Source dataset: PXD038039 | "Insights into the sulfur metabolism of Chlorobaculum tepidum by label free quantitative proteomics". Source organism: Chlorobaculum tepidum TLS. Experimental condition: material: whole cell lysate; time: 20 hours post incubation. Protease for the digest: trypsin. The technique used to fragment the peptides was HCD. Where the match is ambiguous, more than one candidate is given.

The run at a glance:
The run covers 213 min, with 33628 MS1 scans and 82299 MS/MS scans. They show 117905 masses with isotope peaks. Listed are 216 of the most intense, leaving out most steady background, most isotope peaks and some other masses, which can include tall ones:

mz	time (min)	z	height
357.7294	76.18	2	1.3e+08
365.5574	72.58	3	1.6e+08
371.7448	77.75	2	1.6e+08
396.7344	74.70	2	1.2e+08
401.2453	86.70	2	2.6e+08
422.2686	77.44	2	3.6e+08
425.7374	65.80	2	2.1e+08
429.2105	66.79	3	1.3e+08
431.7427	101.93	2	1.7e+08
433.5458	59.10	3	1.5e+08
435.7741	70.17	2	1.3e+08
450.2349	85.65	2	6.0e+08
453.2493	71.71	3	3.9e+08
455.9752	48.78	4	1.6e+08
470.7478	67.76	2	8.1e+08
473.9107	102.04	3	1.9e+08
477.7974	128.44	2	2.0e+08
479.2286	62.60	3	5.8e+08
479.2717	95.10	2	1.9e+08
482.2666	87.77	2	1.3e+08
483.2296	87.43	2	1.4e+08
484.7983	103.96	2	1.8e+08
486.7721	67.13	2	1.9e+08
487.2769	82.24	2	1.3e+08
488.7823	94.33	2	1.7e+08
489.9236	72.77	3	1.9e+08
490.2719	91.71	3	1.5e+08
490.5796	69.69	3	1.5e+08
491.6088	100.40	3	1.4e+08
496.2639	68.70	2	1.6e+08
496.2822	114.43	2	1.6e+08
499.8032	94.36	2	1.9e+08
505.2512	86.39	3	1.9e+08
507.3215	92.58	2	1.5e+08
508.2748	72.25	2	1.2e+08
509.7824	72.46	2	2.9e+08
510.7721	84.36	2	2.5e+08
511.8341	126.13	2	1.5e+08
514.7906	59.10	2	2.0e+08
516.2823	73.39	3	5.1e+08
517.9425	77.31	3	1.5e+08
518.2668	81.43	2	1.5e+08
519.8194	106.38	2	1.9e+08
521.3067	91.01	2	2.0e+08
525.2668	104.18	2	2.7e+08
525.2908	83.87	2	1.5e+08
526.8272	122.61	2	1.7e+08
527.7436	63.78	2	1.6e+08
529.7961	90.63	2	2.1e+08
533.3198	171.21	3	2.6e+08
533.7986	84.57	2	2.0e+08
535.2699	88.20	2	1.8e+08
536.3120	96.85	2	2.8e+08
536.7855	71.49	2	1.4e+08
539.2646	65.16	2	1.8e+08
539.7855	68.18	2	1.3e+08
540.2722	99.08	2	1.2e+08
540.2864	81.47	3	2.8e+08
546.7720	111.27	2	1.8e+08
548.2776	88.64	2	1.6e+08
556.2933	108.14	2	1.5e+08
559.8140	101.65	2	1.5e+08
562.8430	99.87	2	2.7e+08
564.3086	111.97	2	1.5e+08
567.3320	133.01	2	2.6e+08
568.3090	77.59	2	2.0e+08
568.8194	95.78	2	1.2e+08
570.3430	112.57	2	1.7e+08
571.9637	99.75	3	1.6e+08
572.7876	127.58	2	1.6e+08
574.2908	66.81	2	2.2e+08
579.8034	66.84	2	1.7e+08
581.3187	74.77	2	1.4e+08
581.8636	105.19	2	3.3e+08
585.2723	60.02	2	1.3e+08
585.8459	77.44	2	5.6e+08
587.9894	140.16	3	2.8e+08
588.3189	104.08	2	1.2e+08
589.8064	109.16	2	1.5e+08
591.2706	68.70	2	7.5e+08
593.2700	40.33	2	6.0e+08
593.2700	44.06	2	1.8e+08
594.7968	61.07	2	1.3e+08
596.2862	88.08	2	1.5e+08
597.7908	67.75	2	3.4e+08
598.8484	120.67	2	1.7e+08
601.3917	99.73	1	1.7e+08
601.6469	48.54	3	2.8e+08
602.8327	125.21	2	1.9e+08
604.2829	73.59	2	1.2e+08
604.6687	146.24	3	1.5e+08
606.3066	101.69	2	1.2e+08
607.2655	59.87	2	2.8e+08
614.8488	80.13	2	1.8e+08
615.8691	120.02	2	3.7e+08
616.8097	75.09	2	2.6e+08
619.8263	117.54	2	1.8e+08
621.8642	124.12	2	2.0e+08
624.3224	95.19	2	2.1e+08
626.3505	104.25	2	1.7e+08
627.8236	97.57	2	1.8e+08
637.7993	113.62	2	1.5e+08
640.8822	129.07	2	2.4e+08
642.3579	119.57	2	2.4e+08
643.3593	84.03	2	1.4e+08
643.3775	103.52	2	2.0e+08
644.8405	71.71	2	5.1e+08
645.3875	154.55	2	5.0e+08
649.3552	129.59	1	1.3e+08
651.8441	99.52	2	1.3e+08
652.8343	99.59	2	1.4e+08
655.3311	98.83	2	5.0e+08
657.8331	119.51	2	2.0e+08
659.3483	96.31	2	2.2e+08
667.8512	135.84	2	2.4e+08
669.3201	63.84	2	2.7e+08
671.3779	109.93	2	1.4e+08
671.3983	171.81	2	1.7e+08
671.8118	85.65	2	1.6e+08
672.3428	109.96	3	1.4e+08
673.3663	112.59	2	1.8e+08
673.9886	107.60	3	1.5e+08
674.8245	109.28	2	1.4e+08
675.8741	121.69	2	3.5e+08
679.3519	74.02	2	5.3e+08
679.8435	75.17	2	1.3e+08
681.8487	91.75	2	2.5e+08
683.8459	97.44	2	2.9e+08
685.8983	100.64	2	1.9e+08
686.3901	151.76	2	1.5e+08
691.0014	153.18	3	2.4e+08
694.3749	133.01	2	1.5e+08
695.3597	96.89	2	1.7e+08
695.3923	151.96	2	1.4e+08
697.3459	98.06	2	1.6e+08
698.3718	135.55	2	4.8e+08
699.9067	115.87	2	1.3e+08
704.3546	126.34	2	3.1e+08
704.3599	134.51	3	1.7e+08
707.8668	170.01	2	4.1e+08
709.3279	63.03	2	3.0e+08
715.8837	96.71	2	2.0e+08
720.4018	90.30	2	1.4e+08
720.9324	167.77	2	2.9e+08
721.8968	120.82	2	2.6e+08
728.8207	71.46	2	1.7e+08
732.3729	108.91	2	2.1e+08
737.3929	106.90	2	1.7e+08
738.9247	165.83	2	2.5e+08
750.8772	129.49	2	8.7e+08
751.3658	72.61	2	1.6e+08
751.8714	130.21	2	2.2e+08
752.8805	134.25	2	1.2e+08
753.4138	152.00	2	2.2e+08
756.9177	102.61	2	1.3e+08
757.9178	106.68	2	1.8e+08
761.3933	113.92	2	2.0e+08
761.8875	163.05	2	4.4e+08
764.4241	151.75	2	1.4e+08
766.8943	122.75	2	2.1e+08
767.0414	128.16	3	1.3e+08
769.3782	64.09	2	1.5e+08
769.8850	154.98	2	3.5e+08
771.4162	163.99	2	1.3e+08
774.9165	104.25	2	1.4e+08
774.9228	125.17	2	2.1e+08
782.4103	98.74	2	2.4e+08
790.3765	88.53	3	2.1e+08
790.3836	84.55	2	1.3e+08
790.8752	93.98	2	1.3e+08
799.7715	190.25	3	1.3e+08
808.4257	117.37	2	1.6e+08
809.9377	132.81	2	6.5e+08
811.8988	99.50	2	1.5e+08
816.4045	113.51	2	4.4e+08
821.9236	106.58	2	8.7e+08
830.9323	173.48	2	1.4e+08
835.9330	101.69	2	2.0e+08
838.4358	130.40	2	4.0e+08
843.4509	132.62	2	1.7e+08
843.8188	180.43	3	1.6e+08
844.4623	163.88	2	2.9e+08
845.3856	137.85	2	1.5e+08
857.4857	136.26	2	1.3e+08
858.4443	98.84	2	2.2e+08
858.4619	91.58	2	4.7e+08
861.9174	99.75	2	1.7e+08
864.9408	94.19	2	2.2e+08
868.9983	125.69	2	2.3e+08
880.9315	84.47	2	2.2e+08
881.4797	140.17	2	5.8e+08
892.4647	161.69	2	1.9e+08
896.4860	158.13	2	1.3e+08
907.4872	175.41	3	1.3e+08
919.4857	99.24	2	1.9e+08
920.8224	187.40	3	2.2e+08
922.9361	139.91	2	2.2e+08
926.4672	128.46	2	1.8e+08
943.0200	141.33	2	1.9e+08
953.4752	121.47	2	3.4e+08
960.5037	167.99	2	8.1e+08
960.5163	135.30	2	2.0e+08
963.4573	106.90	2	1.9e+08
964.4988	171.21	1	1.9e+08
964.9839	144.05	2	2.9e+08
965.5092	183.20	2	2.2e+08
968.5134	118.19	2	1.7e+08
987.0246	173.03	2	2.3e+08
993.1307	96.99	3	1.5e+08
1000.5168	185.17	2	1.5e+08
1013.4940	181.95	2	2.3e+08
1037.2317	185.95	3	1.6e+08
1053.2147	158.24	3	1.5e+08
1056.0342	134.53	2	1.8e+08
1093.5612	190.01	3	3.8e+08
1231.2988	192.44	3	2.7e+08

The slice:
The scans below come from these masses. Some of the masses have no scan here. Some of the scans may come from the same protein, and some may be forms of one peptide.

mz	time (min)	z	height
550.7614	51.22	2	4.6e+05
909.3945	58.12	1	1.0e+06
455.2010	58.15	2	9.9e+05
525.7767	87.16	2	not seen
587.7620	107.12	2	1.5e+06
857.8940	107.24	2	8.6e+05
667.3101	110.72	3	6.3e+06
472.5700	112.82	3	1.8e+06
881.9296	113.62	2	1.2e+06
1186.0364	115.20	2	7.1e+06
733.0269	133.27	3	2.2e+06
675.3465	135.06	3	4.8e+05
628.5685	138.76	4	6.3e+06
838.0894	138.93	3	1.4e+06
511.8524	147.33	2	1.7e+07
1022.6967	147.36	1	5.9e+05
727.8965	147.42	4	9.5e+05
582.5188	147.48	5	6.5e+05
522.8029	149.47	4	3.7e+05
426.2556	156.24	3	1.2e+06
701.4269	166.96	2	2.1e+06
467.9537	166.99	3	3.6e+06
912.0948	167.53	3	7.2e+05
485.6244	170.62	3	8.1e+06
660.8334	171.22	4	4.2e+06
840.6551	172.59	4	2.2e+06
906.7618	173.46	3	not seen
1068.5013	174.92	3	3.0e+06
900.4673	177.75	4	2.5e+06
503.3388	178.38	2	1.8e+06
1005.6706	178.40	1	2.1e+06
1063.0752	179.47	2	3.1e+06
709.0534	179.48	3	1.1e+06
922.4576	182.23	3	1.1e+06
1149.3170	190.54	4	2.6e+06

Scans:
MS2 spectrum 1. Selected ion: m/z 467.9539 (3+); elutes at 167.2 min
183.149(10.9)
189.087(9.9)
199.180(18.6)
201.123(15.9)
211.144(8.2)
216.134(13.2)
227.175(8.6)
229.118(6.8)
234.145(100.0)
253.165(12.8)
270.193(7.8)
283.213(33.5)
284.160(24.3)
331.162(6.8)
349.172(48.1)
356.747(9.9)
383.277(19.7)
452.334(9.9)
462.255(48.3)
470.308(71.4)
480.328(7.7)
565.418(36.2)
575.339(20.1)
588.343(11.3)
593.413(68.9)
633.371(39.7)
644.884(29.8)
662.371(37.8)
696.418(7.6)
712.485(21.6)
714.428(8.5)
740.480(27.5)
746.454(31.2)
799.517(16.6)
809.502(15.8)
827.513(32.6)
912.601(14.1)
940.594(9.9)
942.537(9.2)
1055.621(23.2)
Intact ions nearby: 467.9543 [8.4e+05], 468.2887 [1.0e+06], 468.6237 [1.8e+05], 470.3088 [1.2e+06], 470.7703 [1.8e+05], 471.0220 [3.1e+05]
Peaks accounted for:
y2: 234.145
b5: 593.413
y4: 462.255
y3: 349.172
y6: 662.371
a5: 565.418
b7: 827.513
y11^2: 644.884
b6: 740.480
a6: 712.485
y5: 575.339
b3: 383.277
a2: 199.180
a7: 799.517
SL internal: 201.123
b7-H2O: 809.502
a8: 912.601
y2-H2O: 216.134
y10^2: 588.343
PL-CO internal: 183.149
a4: 452.334
b8: 940.594
b2: 227.175
PL internal: 211.144
LR internal: 270.193
b4: 480.328
y3-H2O: 331.162
ID internal: 229.118
Putative peptide: ILRPLFSLIDSK - 0.99
Source protein: CRISPR-associated protein, CT1973 family (CT1973, Q8KB25)

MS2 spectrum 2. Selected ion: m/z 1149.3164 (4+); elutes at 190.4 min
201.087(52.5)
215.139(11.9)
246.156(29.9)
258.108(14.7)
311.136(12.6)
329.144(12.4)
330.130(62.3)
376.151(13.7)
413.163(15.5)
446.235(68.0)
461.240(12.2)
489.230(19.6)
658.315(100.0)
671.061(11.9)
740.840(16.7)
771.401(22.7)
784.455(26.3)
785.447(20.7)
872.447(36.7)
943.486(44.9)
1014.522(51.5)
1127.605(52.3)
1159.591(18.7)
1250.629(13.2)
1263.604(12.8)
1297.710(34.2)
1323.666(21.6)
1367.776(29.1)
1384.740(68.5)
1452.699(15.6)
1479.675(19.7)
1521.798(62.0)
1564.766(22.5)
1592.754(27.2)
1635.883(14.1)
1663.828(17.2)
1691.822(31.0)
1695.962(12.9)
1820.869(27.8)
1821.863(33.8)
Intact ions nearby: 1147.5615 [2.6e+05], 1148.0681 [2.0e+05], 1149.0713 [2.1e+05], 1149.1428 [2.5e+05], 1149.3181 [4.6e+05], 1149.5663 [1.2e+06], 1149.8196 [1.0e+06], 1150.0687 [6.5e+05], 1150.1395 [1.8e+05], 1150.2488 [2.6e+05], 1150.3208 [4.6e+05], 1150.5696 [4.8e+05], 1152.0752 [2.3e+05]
Peaks accounted for: nothing assigned
Putative peptide: unidentified

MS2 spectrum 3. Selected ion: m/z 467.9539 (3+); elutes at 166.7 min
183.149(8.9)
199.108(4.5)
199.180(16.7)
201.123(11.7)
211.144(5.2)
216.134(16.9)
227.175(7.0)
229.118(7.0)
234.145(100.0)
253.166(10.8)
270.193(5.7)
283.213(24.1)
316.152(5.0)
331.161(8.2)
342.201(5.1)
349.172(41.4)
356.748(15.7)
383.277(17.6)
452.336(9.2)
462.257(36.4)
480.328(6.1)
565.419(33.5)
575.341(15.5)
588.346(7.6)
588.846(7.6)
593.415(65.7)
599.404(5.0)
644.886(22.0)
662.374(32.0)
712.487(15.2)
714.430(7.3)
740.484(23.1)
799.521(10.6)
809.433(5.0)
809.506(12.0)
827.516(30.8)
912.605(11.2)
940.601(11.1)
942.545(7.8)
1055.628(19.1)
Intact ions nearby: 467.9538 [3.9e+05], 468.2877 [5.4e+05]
The same precursor as scan 1. Recurring here: scan 1's b8, y2, y3, y4, y5, y6, y10^2 and y11^2.
Peaks accounted for:
y2: 234.145
b5: 593.415
y3: 349.172
y4: 462.257
a5: 565.419
y6: 662.374
b7: 827.516
b6: 740.484
y11^2: 644.886
b3: 383.277
y2-H2O: 216.134
a2: 199.180
y5: 575.341
a6: 712.487
b7-H2O: 809.506
SL internal: 201.123
a8: 912.605
b8: 940.601
a7: 799.521
a4: 452.336
PL-CO internal: 183.149
y3-H2O: 331.161
y10^2+i: 588.846
y10^2: 588.346
ID internal: 229.118
b2: 227.175
b4: 480.328
LR internal: 270.193
PL internal: 211.144
LID internal: 342.201
IDS internal: 316.152
Putative peptide: ILRPLFSLIDSK - 0.99
Source protein: CRISPR-associated protein, CT1973 family (CT1973, Q8KB25)

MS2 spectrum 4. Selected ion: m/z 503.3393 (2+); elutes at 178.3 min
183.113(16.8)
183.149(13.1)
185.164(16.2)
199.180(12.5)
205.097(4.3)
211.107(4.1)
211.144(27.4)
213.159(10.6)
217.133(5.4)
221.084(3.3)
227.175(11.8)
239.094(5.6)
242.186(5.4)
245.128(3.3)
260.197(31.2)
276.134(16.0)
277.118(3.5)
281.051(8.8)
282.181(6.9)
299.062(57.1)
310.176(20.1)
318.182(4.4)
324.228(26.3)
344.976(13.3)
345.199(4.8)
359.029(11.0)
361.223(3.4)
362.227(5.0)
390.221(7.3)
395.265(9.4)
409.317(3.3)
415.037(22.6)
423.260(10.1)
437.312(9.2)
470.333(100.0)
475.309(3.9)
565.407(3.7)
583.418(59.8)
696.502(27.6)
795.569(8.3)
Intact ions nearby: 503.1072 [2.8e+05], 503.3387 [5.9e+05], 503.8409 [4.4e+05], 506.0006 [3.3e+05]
Peaks accounted for:
y4: 470.333
y5: 583.418
y2: 260.197
y6: 696.502
IP internal: 211.144
IIP internal: 324.228
b3: 310.176
a2: 183.113
VI-CO internal: 185.164
IP-CO internal: 183.149
II-CO internal: 199.180
II internal: 227.175
VI internal: 213.159
b4: 423.260
a4: 395.265
IIPI internal: 437.312
y7: 795.569
a3: 282.181
y2-H2O: 242.186
b2: 211.107
Putative peptide: (-17.03)-QVVIIPILK - 0.99
Source protein: Proline--tRNA ligase (proS, Q8KCD1)

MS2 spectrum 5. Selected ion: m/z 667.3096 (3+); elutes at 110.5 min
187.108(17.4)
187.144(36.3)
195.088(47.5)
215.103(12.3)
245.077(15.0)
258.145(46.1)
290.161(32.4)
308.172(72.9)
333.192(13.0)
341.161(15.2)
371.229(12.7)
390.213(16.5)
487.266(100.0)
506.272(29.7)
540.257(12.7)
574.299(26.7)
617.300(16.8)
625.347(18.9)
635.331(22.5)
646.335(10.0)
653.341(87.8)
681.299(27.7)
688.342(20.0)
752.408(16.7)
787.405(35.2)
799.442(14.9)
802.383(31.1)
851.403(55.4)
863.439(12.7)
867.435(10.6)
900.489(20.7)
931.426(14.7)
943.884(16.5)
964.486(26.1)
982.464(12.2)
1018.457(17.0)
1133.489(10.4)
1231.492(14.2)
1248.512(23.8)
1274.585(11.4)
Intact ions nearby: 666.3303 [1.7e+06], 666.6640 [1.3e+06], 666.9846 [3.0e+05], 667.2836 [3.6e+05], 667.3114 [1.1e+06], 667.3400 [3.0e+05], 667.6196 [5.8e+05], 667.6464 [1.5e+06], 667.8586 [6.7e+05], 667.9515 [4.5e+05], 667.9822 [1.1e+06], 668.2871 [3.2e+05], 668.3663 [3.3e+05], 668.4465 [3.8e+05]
Peaks accounted for:
y4: 487.266
b6: 653.341
b3: 308.172
b2: 195.088
b3-H2O: 290.161
y7: 802.383
b5: 506.272
y5: 574.299
y11: 1248.512
b6-H2O: 635.331
y6: 688.342
a6: 625.347
VD-CO internal: 187.108
y9: 1018.457
b7: 752.408
y3: 390.213
PGW internal: 341.161
y8: 931.426
y11-NH3: 1231.492
y2: 333.192
VD internal: 215.103
b9: 982.464
b8: 867.435
y10: 1133.489
Putative peptide: HGIPTFVDDSENNSPGWK - 0.99
Source protein: Proline--tRNA ligase (proS, Q8KCD1)

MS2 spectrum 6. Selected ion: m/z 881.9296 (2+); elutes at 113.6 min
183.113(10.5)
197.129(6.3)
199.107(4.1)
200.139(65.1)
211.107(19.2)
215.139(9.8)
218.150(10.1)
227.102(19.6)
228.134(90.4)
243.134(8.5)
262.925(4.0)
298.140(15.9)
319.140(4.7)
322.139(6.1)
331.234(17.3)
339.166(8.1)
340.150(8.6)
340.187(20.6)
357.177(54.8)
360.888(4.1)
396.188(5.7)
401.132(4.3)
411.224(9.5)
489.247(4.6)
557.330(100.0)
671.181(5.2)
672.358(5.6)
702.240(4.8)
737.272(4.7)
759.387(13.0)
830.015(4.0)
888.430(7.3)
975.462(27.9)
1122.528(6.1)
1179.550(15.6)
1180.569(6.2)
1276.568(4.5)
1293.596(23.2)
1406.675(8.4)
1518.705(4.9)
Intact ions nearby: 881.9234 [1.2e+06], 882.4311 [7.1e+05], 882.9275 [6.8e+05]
Peaks accounted for:
y5: 557.330
b2: 228.134
a2: 200.139
b3: 357.177
y9: 975.462
y12: 1293.596
PEL internal: 340.187
PE internal: 227.102
b2-NH3: 211.107
y3: 331.234
y11: 1179.550
y7: 759.387
y2: 218.150
LE-CO internal: 215.139
PELA internal: 411.224
b3-NH3: 340.150
LE internal: 243.134
y13: 1406.675
b3-H2O: 339.166
y8: 888.430
y10: 1122.528
y6: 672.358
y14-NH3: 1518.705
NGF internal: 319.140
y12-NH3: 1276.568
PE-CO internal: 199.107
Putative peptide: NLEINGFSESDPELAK - 0.99
Source protein: Uncharacterized protein (CT1304, Q8KCV6)

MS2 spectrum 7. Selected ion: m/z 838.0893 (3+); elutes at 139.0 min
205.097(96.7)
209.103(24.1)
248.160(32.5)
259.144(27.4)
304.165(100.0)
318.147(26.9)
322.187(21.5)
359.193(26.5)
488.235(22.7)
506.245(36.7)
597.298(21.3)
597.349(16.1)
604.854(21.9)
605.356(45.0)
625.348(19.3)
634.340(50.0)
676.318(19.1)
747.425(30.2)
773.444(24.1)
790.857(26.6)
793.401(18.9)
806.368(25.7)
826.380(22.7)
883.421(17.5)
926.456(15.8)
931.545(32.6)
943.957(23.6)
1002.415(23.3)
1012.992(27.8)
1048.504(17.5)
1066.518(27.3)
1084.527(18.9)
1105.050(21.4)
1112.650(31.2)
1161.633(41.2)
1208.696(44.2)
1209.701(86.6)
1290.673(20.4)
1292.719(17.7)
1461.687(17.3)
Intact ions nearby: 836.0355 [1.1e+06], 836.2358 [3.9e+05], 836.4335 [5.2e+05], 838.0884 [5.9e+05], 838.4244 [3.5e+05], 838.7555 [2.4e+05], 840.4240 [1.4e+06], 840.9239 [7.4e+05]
Peaks accounted for:
b3: 304.165
b2: 205.097
y5: 634.340
y10: 1161.633
y4: 506.245
y8: 931.545
y2: 248.160
y6: 747.425
b10-H2O: 1066.518
b14^2: 790.857
y3-H2O: 359.193
AH internal: 209.103
y16^2: 943.957
b15^2: 826.380
y4-H2O: 488.235
IAH internal: 322.187
y11: 1290.673
b6: 625.348
b10: 1084.527
y14^2: 793.401
a6: 597.349
b8: 926.456
Putative peptide: GFVIAHWDGTHETEALIKEETK via the M+1 peak - 0.99
Source protein: Proline--tRNA ligase (proS, Q8KCD1)

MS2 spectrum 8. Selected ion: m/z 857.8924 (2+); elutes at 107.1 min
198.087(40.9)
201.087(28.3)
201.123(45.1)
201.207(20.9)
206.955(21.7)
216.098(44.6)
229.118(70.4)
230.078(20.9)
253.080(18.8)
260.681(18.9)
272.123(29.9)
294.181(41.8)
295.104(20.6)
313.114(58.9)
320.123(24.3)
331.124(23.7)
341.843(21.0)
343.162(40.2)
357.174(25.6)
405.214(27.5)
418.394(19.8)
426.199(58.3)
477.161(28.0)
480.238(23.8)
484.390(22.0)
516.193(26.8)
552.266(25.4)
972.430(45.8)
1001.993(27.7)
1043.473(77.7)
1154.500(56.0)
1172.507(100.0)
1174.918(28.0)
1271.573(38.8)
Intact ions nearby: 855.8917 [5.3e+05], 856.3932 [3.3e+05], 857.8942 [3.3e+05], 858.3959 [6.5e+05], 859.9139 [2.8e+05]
Peaks accounted for:
y9: 1172.507
y8: 1043.473
b2: 229.118
DNT-H2O internal: 313.114
b4-H2O: 426.199
y9-H2O: 1154.500
y7: 972.430
a2: 201.123
NT internal: 216.098
y2: 294.181
NT-H2O internal: 198.087
b3: 343.162
y10: 1271.573
EA internal: 201.087
W(+31.99)EE internal: 477.161
y3-H2O: 405.214
y4: 552.266
TW(+31.99) internal: 320.123
DNT internal: 331.124
DN internal: 230.078
Putative peptide: LDNTVEATTW(+31.99)EEFK - 0.85; another sequence or form - 0.15
Source protein: Proline--tRNA ligase (proS, Q8KCD1)

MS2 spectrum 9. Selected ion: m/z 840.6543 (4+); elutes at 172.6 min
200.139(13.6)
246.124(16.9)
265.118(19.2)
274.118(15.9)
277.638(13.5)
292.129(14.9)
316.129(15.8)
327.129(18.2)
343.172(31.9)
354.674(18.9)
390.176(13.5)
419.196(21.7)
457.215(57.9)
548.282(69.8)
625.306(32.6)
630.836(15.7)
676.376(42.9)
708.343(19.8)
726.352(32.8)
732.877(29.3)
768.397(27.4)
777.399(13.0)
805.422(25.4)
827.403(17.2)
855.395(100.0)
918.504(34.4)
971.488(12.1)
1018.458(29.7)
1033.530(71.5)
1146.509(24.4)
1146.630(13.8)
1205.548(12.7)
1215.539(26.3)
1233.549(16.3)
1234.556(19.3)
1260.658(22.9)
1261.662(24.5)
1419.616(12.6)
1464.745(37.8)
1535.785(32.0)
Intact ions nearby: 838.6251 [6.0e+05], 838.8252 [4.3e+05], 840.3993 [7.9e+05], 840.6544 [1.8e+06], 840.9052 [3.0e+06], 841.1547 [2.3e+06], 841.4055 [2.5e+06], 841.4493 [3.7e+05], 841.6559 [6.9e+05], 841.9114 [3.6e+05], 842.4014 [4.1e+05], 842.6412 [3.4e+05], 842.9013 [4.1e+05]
Peaks accounted for:
b8: 855.395
y8: 1033.530
y4: 548.282
b4: 457.215
y5: 676.376
y12: 1464.745
y7: 918.504
b7: 726.352
b6: 625.306
y13: 1535.785
b3: 343.172
b9: 1018.458
y12^2: 732.877
y13^2: 768.397
b11-H2O: 1215.539
y6: 805.422
y10+i: 1261.662
b10: 1146.509
y10: 1260.658
b8-H2O^2: 419.196
b7-H2O: 708.343
b11+i: 1234.556
b7-H2O^2: 354.674
DNP internal: 327.129
a8: 827.403
SW-CO internal: 246.124
b11: 1233.549
SW internal: 274.118
WE internal: 316.129
y10^2: 630.836
YQ internal: 292.129
b5^2: 277.638
AGFN internal: 390.176
a11: 1205.548
b12: 1419.616
Putative peptide: RADNPATEYQSWEYLAGFNIDLEKPFER - 0.99
Source protein: CRISPR-associated protein, CT1973 family (CT1973, Q8KB25)

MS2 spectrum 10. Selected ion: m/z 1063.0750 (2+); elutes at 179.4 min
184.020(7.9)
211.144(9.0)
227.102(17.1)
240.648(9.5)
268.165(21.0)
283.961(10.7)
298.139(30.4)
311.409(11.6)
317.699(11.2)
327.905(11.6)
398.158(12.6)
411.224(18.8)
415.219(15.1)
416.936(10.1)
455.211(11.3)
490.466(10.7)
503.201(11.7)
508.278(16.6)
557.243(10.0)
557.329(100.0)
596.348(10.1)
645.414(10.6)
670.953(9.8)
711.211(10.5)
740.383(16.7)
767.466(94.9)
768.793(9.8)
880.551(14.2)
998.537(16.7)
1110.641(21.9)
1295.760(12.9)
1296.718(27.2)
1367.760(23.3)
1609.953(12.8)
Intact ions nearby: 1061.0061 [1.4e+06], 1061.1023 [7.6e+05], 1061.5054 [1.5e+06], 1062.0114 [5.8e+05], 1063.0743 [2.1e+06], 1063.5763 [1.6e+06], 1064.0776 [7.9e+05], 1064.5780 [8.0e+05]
Peaks accounted for:
y5: 557.329
y7: 767.466
PEA internal: 298.139
y11: 1296.718
y12: 1367.760
y10: 1110.641
b3-H2O: 268.165
LPEA internal: 411.224
PE internal: 227.102
b7-H2O: 740.383
PLPEA internal: 508.278
b4: 415.219
y8: 880.551
IP internal: 211.144
Putative peptide: ATLEETLAWTEIPLPEALK - 0.90
Source protein: Uncharacterized protein (CT1304, Q8KCV6)

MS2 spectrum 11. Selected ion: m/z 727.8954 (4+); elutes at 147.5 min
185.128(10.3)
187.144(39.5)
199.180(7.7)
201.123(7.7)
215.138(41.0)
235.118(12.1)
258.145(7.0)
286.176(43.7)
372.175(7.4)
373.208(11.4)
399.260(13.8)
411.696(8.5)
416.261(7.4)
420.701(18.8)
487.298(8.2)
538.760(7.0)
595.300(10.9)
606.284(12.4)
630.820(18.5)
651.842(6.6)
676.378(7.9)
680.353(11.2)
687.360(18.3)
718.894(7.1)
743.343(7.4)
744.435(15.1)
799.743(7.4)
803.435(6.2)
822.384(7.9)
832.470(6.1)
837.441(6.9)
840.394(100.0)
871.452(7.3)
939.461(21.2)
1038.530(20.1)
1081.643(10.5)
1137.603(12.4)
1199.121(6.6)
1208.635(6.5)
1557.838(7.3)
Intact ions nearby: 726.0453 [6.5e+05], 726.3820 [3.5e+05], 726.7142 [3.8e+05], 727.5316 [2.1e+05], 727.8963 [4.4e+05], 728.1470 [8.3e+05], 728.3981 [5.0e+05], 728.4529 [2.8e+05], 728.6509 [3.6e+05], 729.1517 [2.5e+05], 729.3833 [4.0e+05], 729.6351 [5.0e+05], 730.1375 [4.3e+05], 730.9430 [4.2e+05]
Peaks accounted for:
y8: 840.394
b3: 286.176
b2: 215.138
a2: 187.144
y9: 939.461
y10: 1038.530
y8^2: 420.701
b4: 399.260
y11: 1137.603
y6: 606.284
PH internal: 235.118
LA internal: 185.128
y8-H2O^2: 411.696
y8-H2O: 822.384
y7^2: 372.175
y7: 743.343
y25^3: 799.743
y17^2: 871.452
y26^3: 837.441
y25^2: 1199.121
y12: 1208.635
Putative peptide: TLALLGGDGGAIKPHADLAVVVPHTGSADR - 0.90
Source protein: Phosphoheptose isomerase (gmhA, Q8KAW3)

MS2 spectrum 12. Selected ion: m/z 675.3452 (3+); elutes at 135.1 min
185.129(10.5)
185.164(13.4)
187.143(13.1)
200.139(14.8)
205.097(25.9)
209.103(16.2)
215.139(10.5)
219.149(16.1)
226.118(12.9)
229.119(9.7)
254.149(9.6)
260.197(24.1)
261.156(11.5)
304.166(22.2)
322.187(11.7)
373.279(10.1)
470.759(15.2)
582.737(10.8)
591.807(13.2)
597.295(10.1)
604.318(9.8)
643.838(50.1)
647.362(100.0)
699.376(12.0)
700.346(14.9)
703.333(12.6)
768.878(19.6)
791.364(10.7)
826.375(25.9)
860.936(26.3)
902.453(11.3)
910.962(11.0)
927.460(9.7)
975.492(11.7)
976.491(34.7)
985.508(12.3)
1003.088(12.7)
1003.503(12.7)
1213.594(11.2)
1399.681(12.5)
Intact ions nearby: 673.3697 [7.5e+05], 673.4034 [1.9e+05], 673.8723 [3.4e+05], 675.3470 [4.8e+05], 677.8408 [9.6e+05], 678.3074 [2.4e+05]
Peaks accounted for:
y15^2: 860.936
b2: 205.097
b15^2: 826.375
y2: 260.197
b3: 304.166
y13^2: 768.878
y8^2: 470.759
y12^2: 700.346
y3^2: 187.143
y12: 1399.681
IAH internal: 322.187
y17-NH3^2: 975.492
y11: 1213.594
y3: 373.279
Putative peptide: GFVIAHWDGTHETEALIK - 0.90
Source protein: Proline--tRNA ligase (proS, Q8KCD1)

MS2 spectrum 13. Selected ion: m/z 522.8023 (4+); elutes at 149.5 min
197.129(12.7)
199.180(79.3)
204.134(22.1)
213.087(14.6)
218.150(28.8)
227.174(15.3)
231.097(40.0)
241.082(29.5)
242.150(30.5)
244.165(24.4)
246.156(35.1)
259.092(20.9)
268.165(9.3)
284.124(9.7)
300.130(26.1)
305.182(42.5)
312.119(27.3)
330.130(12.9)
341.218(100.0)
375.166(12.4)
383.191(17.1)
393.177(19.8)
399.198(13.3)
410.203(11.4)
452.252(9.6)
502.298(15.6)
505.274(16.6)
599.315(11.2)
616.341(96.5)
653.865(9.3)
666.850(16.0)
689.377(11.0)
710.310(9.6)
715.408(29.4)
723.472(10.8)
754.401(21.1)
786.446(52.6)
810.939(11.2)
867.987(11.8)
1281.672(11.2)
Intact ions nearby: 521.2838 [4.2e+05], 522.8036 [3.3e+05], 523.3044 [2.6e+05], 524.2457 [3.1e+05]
Peaks accounted for:
y3: 341.218
a2: 199.180
IGA internal: 242.150
y2: 244.165
y14^2: 754.401
b2: 227.174
y15^2: 810.939
y7: 723.472
Putative peptide: LIGALIMAHSDDKGLVLPPK - 0.90
Source protein: Proline--tRNA ligase (proS, Q8KCD1)

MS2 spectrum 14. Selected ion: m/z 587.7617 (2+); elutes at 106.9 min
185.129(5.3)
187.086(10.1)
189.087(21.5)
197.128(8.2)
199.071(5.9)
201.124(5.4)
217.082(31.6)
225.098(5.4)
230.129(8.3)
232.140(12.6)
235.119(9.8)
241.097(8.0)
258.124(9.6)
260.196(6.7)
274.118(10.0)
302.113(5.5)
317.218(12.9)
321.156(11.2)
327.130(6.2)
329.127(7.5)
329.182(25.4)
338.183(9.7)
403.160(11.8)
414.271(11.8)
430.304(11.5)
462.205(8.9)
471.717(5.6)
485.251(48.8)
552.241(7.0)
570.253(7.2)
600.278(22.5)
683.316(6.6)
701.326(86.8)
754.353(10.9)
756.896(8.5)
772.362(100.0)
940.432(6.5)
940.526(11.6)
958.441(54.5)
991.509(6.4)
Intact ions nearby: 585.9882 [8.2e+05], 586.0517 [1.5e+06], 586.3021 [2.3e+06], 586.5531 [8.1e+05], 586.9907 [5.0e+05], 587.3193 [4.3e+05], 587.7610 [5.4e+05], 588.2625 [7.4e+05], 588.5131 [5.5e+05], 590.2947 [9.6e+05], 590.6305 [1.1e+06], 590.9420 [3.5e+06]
Peaks accounted for:
y6: 772.362
y5: 701.326
y7: 958.441
y3: 485.251
b2: 217.082
y4: 600.278
a2: 189.087
b3: 403.160
y2-NH3: 321.156
y6-H2O: 754.353
DW-CO internal: 274.118
y2: 338.183
WA internal: 258.124
WA-CO internal: 230.129
y5-H2O: 683.316
y7-H2O: 940.432
b2-H2O: 199.071
DW internal: 302.113
Putative peptide: TDWATDFYR - 0.99
Source protein: CRISPR-associated protein, CT1973 family (CT1973, Q8KB25)

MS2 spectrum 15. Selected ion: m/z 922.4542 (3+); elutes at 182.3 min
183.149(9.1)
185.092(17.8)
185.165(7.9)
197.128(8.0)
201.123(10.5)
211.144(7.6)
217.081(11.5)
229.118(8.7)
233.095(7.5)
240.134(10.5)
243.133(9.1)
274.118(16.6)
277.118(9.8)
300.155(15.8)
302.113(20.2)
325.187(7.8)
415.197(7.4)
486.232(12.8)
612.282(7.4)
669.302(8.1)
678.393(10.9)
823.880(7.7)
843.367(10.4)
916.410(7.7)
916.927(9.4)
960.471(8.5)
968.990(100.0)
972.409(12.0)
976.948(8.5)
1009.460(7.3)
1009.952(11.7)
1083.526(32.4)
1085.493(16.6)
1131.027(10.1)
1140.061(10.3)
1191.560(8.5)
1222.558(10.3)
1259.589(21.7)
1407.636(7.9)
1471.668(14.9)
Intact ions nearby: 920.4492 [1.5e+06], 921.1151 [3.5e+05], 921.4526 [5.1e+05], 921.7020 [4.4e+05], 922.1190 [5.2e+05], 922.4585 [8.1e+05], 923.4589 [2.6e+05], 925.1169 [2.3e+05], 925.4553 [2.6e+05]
Peaks accounted for: nothing assigned
Putative peptide: no reliable match

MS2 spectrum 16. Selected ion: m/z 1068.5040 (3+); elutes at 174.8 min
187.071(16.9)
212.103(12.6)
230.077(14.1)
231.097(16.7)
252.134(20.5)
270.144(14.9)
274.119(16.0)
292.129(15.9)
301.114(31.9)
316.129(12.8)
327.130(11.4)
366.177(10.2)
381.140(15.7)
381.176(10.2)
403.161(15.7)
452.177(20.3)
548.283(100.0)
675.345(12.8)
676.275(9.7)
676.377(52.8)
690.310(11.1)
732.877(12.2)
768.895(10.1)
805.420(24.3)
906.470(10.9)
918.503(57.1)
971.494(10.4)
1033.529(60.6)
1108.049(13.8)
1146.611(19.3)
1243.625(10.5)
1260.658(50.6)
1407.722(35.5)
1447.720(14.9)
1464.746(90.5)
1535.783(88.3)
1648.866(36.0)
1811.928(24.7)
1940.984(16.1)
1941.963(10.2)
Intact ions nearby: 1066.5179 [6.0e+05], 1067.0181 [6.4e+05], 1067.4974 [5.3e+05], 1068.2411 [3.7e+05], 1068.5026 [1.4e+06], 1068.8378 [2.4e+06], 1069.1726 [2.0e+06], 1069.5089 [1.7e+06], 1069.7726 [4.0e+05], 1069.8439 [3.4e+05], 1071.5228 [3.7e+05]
Relative to scan 9, this peptide measures about 156.10 Da lighter. The peaks in common include scan 9's y5, y6, y7, y8, y10, y12, y12^2 and y13. Moved by the same mass: scan 9's b3 to 187.071 (b2 here), b4 to 301.114 (b3 here).
Peaks accounted for:
y4: 548.283
y12: 1464.746
y13: 1535.783
y8: 1033.529
y7: 918.503
y5: 676.377
y10: 1260.658
y14: 1648.866
y11: 1407.722
b3: 301.114
y15: 1811.928
y6: 805.420
PAT-H2O internal: 252.134
b5-NH3: 452.177
y9: 1146.611
b2: 187.071
TE internal: 231.097
y16: 1940.984
SW internal: 274.119
YQ internal: 292.129
b4-NH3: 381.140
SWE internal: 403.161
y12-NH3: 1447.720
PAT internal: 270.144
DN internal: 230.077
WE internal: 316.129
NP internal: 212.103
y12^2: 732.877
DNP internal: 327.130
PATEYQ internal: 690.310
y15^2: 906.470
y10-NH3: 1243.625
Putative peptide: ADNPATEYQSWEYLAGFNIDLEKPFER - 0.99
Source protein: CRISPR-associated protein, CT1973 family (CT1973, Q8KB25)

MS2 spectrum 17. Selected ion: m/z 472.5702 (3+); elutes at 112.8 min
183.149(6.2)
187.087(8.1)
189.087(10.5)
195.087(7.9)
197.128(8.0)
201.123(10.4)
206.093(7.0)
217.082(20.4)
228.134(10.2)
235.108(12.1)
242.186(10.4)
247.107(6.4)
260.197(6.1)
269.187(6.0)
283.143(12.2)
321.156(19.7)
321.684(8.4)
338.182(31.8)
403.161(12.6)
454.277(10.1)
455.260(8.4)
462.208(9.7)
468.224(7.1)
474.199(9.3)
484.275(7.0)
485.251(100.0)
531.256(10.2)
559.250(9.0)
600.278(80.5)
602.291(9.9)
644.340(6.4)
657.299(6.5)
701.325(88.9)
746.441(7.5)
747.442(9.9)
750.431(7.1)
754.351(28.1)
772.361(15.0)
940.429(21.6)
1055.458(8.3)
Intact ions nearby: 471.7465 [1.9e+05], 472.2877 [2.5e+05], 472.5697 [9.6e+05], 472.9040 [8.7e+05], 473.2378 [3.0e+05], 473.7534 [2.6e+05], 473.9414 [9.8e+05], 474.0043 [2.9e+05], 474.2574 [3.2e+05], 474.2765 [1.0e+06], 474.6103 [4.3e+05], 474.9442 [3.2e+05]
Compared with scan 14, this peptide measures about 241.18 Da heavier. Recurring here: that scan's y2, y3, y4, y5 and y6. Moved by the same mass: that scan's b3 to 644.340 (b5 here).
Peaks accounted for:
y3: 485.251
y5: 701.325
y4: 600.278
y2: 338.182
y6-H2O: 754.351
y7-H2O: 940.429
TD internal: 217.082
y2-NH3: 321.156
y6: 772.361
TDW internal: 403.161
TD-CO internal: 189.087
b2: 242.186
b9-NH3^2: 531.256
TDWA internal: 474.199
y8-H2O: 1055.458
y3-NH3: 468.224
b5: 644.340
Putative peptide: IKTDWATDFYR - 0.99
Source protein: CRISPR-associated protein, CT1973 family (CT1973, Q8KB25)

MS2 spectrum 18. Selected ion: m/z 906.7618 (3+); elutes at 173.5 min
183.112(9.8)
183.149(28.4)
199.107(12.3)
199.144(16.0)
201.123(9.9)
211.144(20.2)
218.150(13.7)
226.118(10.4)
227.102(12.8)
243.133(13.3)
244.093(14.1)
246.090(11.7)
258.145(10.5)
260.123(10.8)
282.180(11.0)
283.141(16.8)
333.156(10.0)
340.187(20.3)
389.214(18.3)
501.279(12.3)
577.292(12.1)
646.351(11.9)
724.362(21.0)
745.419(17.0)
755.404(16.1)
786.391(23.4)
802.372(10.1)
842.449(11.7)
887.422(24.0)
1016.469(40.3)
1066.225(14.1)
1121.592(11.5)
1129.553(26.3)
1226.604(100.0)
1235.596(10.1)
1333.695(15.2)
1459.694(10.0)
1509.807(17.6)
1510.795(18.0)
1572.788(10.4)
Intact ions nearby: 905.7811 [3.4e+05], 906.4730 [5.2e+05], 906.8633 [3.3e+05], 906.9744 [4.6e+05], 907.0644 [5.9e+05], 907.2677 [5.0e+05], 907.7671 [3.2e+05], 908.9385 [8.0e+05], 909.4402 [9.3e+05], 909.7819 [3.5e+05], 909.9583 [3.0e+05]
Peaks accounted for:
y10: 1226.604
y8: 1016.469
y9: 1129.553
y7: 887.422
y6: 724.362
PLE internal: 340.187
y5: 577.292
b8: 802.372
Putative peptide: TMGVDQAVNYANDLPLEYFSEVSR - 0.90
Source protein: Uncharacterized protein (CT1304, Q8KCV6)

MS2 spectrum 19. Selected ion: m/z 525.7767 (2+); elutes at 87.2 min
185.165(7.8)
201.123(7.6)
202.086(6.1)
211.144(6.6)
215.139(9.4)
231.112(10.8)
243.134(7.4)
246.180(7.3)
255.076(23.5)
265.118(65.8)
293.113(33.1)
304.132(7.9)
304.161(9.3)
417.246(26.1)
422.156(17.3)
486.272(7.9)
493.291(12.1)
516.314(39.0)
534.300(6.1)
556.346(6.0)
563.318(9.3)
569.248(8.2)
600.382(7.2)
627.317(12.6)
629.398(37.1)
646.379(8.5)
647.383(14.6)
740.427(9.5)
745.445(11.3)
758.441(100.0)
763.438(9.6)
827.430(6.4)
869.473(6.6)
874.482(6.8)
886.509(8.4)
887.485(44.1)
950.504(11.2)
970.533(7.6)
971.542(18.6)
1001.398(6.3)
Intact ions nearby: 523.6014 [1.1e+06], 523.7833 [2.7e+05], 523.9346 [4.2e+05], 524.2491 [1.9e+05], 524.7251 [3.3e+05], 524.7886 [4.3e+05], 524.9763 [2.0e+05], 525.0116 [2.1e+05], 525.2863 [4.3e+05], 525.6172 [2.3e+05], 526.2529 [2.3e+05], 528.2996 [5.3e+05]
Peaks accounted for:
y6: 758.441
a2: 265.118
y7: 887.485
y4: 516.314
y5: 629.398
b2: 293.113
y3: 417.246
b3: 422.156
y6-H2O: 740.427
EL-CO internal: 215.139
y2: 304.161
EL internal: 243.134
y7-H2O: 869.473
Putative peptide: YEELVLER - 0.99
Source protein: Phosphoheptose isomerase (gmhA, Q8KAW3)

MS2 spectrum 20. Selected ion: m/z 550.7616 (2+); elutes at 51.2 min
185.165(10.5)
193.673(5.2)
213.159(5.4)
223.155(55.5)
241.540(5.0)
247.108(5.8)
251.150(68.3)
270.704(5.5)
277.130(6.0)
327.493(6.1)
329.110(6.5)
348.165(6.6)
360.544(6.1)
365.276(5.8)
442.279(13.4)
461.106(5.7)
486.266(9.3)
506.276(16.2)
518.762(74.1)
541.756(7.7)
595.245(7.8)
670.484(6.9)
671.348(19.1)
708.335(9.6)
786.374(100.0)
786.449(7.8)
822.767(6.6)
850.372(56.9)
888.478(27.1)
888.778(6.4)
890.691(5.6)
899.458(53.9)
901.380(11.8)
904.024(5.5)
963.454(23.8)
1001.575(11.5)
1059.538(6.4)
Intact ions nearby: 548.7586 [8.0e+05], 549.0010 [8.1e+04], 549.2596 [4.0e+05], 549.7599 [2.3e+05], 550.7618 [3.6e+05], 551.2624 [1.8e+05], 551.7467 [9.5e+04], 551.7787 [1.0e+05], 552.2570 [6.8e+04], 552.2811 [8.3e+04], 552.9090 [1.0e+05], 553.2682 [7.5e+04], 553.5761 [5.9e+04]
Peaks accounted for:
y7-CH4SO: 786.374
precursor-CH4SO^2: 518.762
b2: 251.150
y7: 850.372
a2: 223.155
y8-CH4SO: 899.458
y8: 963.454
y6-CH4SO: 671.348
y4: 506.276
y4-CH4SO: 442.279
b6: 708.335
b5: 595.245
precursor-H2O^2: 541.756
b3-H2O: 348.165
Putative peptide: HLDNDLM(+15.99)AR - 0.99
Source protein: Uncharacterized protein (CT1304, Q8KCV6)

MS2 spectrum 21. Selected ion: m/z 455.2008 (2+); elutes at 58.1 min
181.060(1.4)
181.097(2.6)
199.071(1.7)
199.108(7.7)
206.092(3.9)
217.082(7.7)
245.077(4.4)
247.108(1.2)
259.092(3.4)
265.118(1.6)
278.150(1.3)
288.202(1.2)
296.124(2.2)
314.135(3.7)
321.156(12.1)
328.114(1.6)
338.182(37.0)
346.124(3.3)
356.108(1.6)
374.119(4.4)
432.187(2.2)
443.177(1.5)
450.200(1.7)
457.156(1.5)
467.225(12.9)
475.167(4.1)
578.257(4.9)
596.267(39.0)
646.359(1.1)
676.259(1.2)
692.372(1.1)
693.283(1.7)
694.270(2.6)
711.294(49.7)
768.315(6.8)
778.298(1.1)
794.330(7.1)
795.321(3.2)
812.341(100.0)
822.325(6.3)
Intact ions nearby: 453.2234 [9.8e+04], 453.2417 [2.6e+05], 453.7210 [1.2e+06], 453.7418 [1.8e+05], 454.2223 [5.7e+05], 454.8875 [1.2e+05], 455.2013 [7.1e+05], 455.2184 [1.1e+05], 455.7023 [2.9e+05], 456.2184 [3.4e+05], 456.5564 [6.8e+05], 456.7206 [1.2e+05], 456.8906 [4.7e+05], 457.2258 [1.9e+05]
Peaks accounted for:
y6: 812.341
y5: 711.294
y4: 596.267
y2: 338.182
y3: 467.225
y2-NH3: 321.156
TD internal: 217.082
b2: 199.108
y6-H2O: 794.330
y4-H2O: 578.257
DEE internal: 374.119
DE internal: 245.077
TDEE internal: 475.167
b3: 314.135
EE internal: 259.092
TDE internal: 346.124
y6-NH3: 795.321
y5-NH3: 694.270
b2-H2O: 181.097
b3-H2O: 296.124
y3-NH3: 450.200
TD-H2O internal: 199.071
y5-H2O: 693.283
DEE-H2O internal: 356.108
TDE-H2O internal: 328.114
b4: 443.177
Putative peptide: PTDEEYR - 0.99
Source protein: Proline--tRNA ligase (proS, Q8KCD1)

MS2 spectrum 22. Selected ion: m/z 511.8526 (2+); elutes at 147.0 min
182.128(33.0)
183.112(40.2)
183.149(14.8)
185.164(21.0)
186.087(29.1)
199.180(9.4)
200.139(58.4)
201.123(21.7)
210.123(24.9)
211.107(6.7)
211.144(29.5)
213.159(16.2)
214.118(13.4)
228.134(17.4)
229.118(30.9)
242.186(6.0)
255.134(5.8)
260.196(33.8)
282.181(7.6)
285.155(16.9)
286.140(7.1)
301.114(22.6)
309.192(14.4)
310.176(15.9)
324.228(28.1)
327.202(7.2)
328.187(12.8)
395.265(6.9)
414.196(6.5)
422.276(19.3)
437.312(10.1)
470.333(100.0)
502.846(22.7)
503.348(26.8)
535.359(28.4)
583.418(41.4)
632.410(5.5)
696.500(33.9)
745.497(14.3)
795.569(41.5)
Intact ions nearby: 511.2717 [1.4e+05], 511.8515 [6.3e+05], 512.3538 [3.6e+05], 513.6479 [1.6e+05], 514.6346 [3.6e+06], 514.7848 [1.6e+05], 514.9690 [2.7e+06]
Against scan 4, the neutral mass is about 17.03 Da heavier. Shared peaks include scan 4's y2, y4, y5, y6 and y7. Moved by the same mass: scan 4's b2 to 228.134, b3 to 327.202.
Peaks accounted for:
y4: 470.333
a2: 200.139
y7: 795.569
y5: 583.418
y6: 696.500
y2: 260.196
IP internal: 211.144
b5-H2O: 535.359
IIP internal: 324.228
precursor-H2O^2+i: 503.348
b2-H2O: 210.123
precursor-H2O^2: 502.846
VI-CO internal: 185.164
b4-H2O: 422.276
b2: 228.134
VI internal: 213.159
b3-NH3: 310.176
IP-CO internal: 183.149
b3-H2O: 309.192
b7-H2O: 745.497
IIPI internal: 437.312
b3: 327.202
b2-NH3: 211.107
y2-H2O: 242.186
b6-H2O: 632.410
Putative peptide: QVVIIPILK - 0.99
Source protein: Proline--tRNA ligase (proS, Q8KCD1)

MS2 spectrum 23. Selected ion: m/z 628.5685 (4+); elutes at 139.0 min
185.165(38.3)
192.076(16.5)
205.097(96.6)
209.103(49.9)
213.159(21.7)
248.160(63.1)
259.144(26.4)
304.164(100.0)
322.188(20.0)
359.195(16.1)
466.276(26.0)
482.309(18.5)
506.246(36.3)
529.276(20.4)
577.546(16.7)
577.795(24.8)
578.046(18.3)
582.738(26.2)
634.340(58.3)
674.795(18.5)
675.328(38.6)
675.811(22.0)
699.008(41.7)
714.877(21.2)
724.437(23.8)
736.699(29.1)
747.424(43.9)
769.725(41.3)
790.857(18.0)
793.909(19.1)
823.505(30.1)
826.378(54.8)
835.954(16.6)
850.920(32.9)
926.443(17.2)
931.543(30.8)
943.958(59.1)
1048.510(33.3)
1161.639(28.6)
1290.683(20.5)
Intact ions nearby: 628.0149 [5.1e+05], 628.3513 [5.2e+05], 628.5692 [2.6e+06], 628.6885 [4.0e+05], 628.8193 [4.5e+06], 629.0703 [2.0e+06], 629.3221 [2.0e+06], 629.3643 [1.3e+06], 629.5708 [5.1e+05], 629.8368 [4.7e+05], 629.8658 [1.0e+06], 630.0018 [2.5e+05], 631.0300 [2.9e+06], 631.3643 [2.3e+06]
Relative to scan 12, this peptide measures about 487.23 Da heavier. Shared peaks include scan 12's b2, b3 and b15^2. Shifted by that mass, divided by the ion's charge: that scan's y2 to 747.424 (y6 here), y12^2 to 943.958 (y16^2 here).
Peaks accounted for:
b3: 304.164
b2: 205.097
y2: 248.160
y16^2: 943.958
y5: 634.340
b15^2: 826.378
AH internal: 209.103
y6: 747.424
y18^3: 699.008
y20^3: 769.725
y17^3: 675.328
VI-CO internal: 185.165
y4: 506.246
y15^2: 850.920
y8: 931.543
y19^3: 736.699
y10: 1161.639
y8^2: 466.276
y20^4+i: 577.795
b12^2: 675.811
VI internal: 213.159
y11: 1290.683
y14^3: 529.276
IAH internal: 322.188
y20^4+2i: 578.046
b14^2: 790.857
b8: 926.443
y20^4: 577.546
y3-H2O: 359.195
Putative peptide: GFVIAHWDGTHETEALIKEETK - 0.99
Source protein: Proline--tRNA ligase (proS, Q8KCD1)

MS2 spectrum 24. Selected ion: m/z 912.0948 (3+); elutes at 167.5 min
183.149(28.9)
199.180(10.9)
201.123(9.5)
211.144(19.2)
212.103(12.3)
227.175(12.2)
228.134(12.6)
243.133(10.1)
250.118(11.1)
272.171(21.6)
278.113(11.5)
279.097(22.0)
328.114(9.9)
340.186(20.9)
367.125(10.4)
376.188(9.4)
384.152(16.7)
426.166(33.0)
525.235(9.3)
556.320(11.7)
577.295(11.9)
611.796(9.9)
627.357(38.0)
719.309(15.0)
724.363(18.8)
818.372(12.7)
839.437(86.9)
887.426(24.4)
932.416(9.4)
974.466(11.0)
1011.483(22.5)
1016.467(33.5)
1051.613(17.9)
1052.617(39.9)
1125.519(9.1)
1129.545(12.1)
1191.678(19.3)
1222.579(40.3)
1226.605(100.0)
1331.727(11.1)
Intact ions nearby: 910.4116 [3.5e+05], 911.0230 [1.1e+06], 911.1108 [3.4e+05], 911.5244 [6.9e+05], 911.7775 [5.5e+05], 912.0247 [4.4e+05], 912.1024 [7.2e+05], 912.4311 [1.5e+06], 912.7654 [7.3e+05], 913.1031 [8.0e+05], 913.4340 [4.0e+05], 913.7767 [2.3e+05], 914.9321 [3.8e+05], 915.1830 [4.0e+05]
Against scan 18, this peptide measures about 16.00 Da heavier. The peaks in common include that scan's y5, y6, y7, y8, y9 and y10. Moved by the same mass: scan 18's b8 to 818.372.
Peaks accounted for:
y10: 1226.605
y8: 1016.467
y7: 887.426
PLE internal: 340.186
y6: 724.363
b7: 719.309
b8: 818.372
y9: 1129.545
y5: 577.295
b9: 932.416
Putative peptide: TM(+15.99)GVDQAVNYANDLPLEYFSEVSR - 0.90
Source protein: Uncharacterized protein (CT1304, Q8KCV6)
Likely also present: YDFVVLFDVQDGNPNGDPDAGNLPR [z=3] - y2 272.171, b2 279.097, b3 426.166, b4 525.235, y5 556.320, y6 627.357, y8 839.437, y10 1011.483, y12 1222.579

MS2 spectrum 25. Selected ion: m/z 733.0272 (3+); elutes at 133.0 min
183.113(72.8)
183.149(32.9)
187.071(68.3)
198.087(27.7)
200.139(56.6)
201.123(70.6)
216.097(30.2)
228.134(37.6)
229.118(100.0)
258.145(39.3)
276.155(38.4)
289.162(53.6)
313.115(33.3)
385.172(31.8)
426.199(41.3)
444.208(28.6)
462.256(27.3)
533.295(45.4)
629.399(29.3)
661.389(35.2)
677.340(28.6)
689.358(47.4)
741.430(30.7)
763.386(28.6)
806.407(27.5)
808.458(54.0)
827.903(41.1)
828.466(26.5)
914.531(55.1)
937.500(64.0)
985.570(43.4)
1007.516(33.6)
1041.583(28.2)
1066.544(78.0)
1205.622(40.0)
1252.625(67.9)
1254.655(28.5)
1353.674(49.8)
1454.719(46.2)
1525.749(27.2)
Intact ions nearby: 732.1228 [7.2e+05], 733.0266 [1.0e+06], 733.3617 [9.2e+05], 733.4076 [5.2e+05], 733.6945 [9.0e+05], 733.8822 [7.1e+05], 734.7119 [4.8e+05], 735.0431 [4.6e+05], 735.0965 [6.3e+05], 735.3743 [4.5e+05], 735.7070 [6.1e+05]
Relative to scan 8, the neutral mass is about 482.29 Da heavier. Recurring here: scan 8's b2. Shifted by that mass: scan 8's y7 to 1454.719 (y12 here), y8 to 1525.749 (y13 here).
Peaks accounted for:
b2: 229.118
y9: 1066.544
a2: 201.123
y10: 1252.625
y8: 937.500
KA internal: 200.139
y7: 808.458
y11: 1353.674
y12: 1454.719
y5: 533.295
b4-H2O: 426.199
y14^2: 827.903
y2-H2O: 258.145
y2: 276.155
y6: 661.389
NT internal: 216.097
b4: 444.208
y11^2: 677.340
y13^2: 763.386
NT-H2O internal: 198.087
y4: 462.256
y13: 1525.749
Putative peptide: LDNTVEATTWEEFKASVEK - 0.99
Source protein: Proline--tRNA ligase (proS, Q8KCD1)

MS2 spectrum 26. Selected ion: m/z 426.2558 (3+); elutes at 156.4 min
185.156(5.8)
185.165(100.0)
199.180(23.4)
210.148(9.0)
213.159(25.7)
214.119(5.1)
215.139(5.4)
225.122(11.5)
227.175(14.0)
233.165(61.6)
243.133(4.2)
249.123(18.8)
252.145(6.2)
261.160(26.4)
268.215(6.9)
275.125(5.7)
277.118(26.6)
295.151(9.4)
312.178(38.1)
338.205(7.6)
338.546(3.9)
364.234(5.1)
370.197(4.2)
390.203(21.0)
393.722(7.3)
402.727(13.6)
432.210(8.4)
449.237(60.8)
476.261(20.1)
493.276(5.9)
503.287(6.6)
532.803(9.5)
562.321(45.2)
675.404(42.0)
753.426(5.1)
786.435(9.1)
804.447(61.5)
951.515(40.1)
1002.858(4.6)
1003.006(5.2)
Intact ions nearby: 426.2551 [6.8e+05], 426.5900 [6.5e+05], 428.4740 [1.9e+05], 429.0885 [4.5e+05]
Peaks accounted for:
a2: 185.165
LF-CO internal: 233.165
y6: 804.447
y3: 449.237
y4: 562.321
y5: 675.404
y7: 951.515
y2: 312.178
FE internal: 277.118
LF internal: 261.160
b2: 213.159
IL-CO internal: 199.180
LFE internal: 390.203
y7^2: 476.261
FE-CO internal: 249.123
IL internal: 227.175
y6^2: 402.727
y3^2: 225.122
y8^2: 532.803
y2-NH3: 295.151
y6-H2O: 786.435
y3-NH3: 432.210
y5^2: 338.205
y6-H2O^2: 393.722
ILFE internal: 503.287
ELLH internal: 493.276
HH internal: 275.125
EL-CO internal: 215.139
LLH internal: 364.234
EL internal: 243.133
Putative peptide: VILFELLHHR - 0.99
Source protein: Uncharacterized protein (CT1304, Q8KCV6)

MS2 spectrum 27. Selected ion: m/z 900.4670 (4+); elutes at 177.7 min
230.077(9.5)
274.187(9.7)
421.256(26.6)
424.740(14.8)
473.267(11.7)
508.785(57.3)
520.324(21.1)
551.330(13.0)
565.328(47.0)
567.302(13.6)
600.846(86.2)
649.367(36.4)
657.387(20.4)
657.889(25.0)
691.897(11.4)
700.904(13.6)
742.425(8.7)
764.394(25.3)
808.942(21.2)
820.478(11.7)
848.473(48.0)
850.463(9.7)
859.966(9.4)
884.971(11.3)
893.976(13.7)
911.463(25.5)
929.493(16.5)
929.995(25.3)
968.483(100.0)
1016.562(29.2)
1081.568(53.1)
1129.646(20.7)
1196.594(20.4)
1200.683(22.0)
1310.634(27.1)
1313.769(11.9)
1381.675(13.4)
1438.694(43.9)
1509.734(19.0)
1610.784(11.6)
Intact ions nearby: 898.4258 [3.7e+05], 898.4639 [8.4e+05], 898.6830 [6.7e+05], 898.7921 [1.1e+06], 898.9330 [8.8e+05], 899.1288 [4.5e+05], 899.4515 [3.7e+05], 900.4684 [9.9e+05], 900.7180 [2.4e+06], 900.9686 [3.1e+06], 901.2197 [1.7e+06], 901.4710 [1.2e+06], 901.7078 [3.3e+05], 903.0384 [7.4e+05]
Peaks accounted for:
y8: 968.483
b12^2: 600.846
b10^2: 508.785
y9: 1081.568
b8: 848.473
b11^2: 565.328
y13: 1438.694
y5: 649.367
b10: 1016.562
y11: 1310.634
y3: 421.256
y7: 911.463
y6: 764.394
b19-NH3^2: 929.995
b13^2+i: 657.889
b12: 1200.683
b16^2: 808.942
y4: 520.324
b11: 1129.646
b13^2: 657.387
y10: 1196.594
y14: 1509.734
b19-H2O^2: 929.493
b8^2: 424.740
b18-H2O^2: 893.976
b5: 567.302
b14^2: 700.904
y12: 1381.675
b13: 1313.769
a8: 820.478
b9^2: 473.267
y15: 1610.784
b14-H2O^2: 691.897
y2: 274.187
b17-H2O^2: 850.463
ND internal: 230.077
b15-H2O^2: 742.425
Putative peptide: SSVHRPALPAIALSTDTSALTAGANDLGFDEVFVR - 0.99
Source protein: Phosphoheptose isomerase (gmhA, Q8KAW3)

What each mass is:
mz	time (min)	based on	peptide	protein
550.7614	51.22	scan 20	HLDNDLM(+15.99)AR	Uncharacterized protein (Q8KCV6)
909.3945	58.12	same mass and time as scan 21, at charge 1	PTDEEYR	proS
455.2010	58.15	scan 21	PTDEEYR	proS
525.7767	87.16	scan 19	YEELVLER	gmhA
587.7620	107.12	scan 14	TDWATDFYR	CRISPR-associated protein, CT1973 family (Q8KB25)
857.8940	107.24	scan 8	LDNTVEATTW(+31.99)EEFK	proS
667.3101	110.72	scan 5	HGIPTFVDDSENNSPGWK	proS
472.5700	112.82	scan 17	IKTDWATDFYR	CRISPR-associated protein, CT1973 family (Q8KB25)
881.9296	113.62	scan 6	NLEINGFSESDPELAK	Uncharacterized protein (Q8KCV6)
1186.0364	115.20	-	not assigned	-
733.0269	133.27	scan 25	LDNTVEATTWEEFKASVEK	proS
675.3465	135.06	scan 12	GFVIAHWDGTHETEALIK	proS
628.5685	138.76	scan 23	GFVIAHWDGTHETEALIKEETK	proS
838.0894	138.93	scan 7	GFVIAHWDGTHETEALIKEETK via the M+1 peak	proS
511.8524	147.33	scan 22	QVVIIPILK	proS
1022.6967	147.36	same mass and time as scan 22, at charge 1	QVVIIPILK	proS
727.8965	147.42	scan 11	TLALLGGDGGAIKPHADLAVVVPHTGSADR	gmhA
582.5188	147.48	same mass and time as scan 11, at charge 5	TLALLGGDGGAIKPHADLAVVVPHTGSADR	gmhA
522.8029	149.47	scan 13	LIGALIMAHSDDKGLVLPPK	proS
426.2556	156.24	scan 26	VILFELLHHR	Uncharacterized protein (Q8KCV6)
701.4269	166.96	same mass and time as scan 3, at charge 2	ILRPLFSLIDSK	CRISPR-associated protein, CT1973 family (Q8KB25)
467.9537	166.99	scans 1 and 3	ILRPLFSLIDSK	CRISPR-associated protein, CT1973 family (Q8KB25)
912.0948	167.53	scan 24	TM(+15.99)GVDQAVNYANDLPLEYFSEVSR	Uncharacterized protein (Q8KCV6)
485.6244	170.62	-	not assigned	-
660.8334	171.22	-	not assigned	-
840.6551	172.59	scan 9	RADNPATEYQSWEYLAGFNIDLEKPFER	CRISPR-associated protein, CT1973 family (Q8KB25)
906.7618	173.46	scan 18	TMGVDQAVNYANDLPLEYFSEVSR	Uncharacterized protein (Q8KCV6)
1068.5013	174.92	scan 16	ADNPATEYQSWEYLAGFNIDLEKPFER	CRISPR-associated protein, CT1973 family (Q8KB25)
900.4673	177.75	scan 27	SSVHRPALPAIALSTDTSALTAGANDLGFDEVFVR	gmhA
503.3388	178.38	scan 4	(-17.03)-QVVIIPILK	proS
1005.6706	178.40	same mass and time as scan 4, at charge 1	(-17.03)-QVVIIPILK	proS
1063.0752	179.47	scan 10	ATLEETLAWTEIPLPEALK	Uncharacterized protein (Q8KCV6)
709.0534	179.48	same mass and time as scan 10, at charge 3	ATLEETLAWTEIPLPEALK	Uncharacterized protein (Q8KCV6)
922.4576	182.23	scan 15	not assigned	-
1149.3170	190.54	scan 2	not assigned	-

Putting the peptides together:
- Scans 1, 3, 9, 14, 16 and 17: 5 peptides of CRISPR-associated protein, CT1973 family (CT1973, Q8KB25). These scans cover residues 35-62, 121-132 and 156-166 of its 178 residues.
- Scans 4, 5, 7, 8, 12, 13, 21, 22, 23 and 25: 8 peptides of Proline--tRNA ligase (proS, Q8KCD1). These scans cover residues 263-282, 287-295, 315-332, 400-440 and 447-453 of its 481 residues.
- Scans 6, 10, 18, 20, 24 and 26: 5 peptides of Uncharacterized protein (CT1304, Q8KCV6). These scans cover residues 2-20, 83-115, 128-137 and 158-173 of its 185 residues.
- Scans 11, 19 and 27: 3 peptides of Phosphoheptose isomerase (gmhA, Q8KAW3). These scans cover residues 17-24, 85-119 and 157-186 of its 209 residues.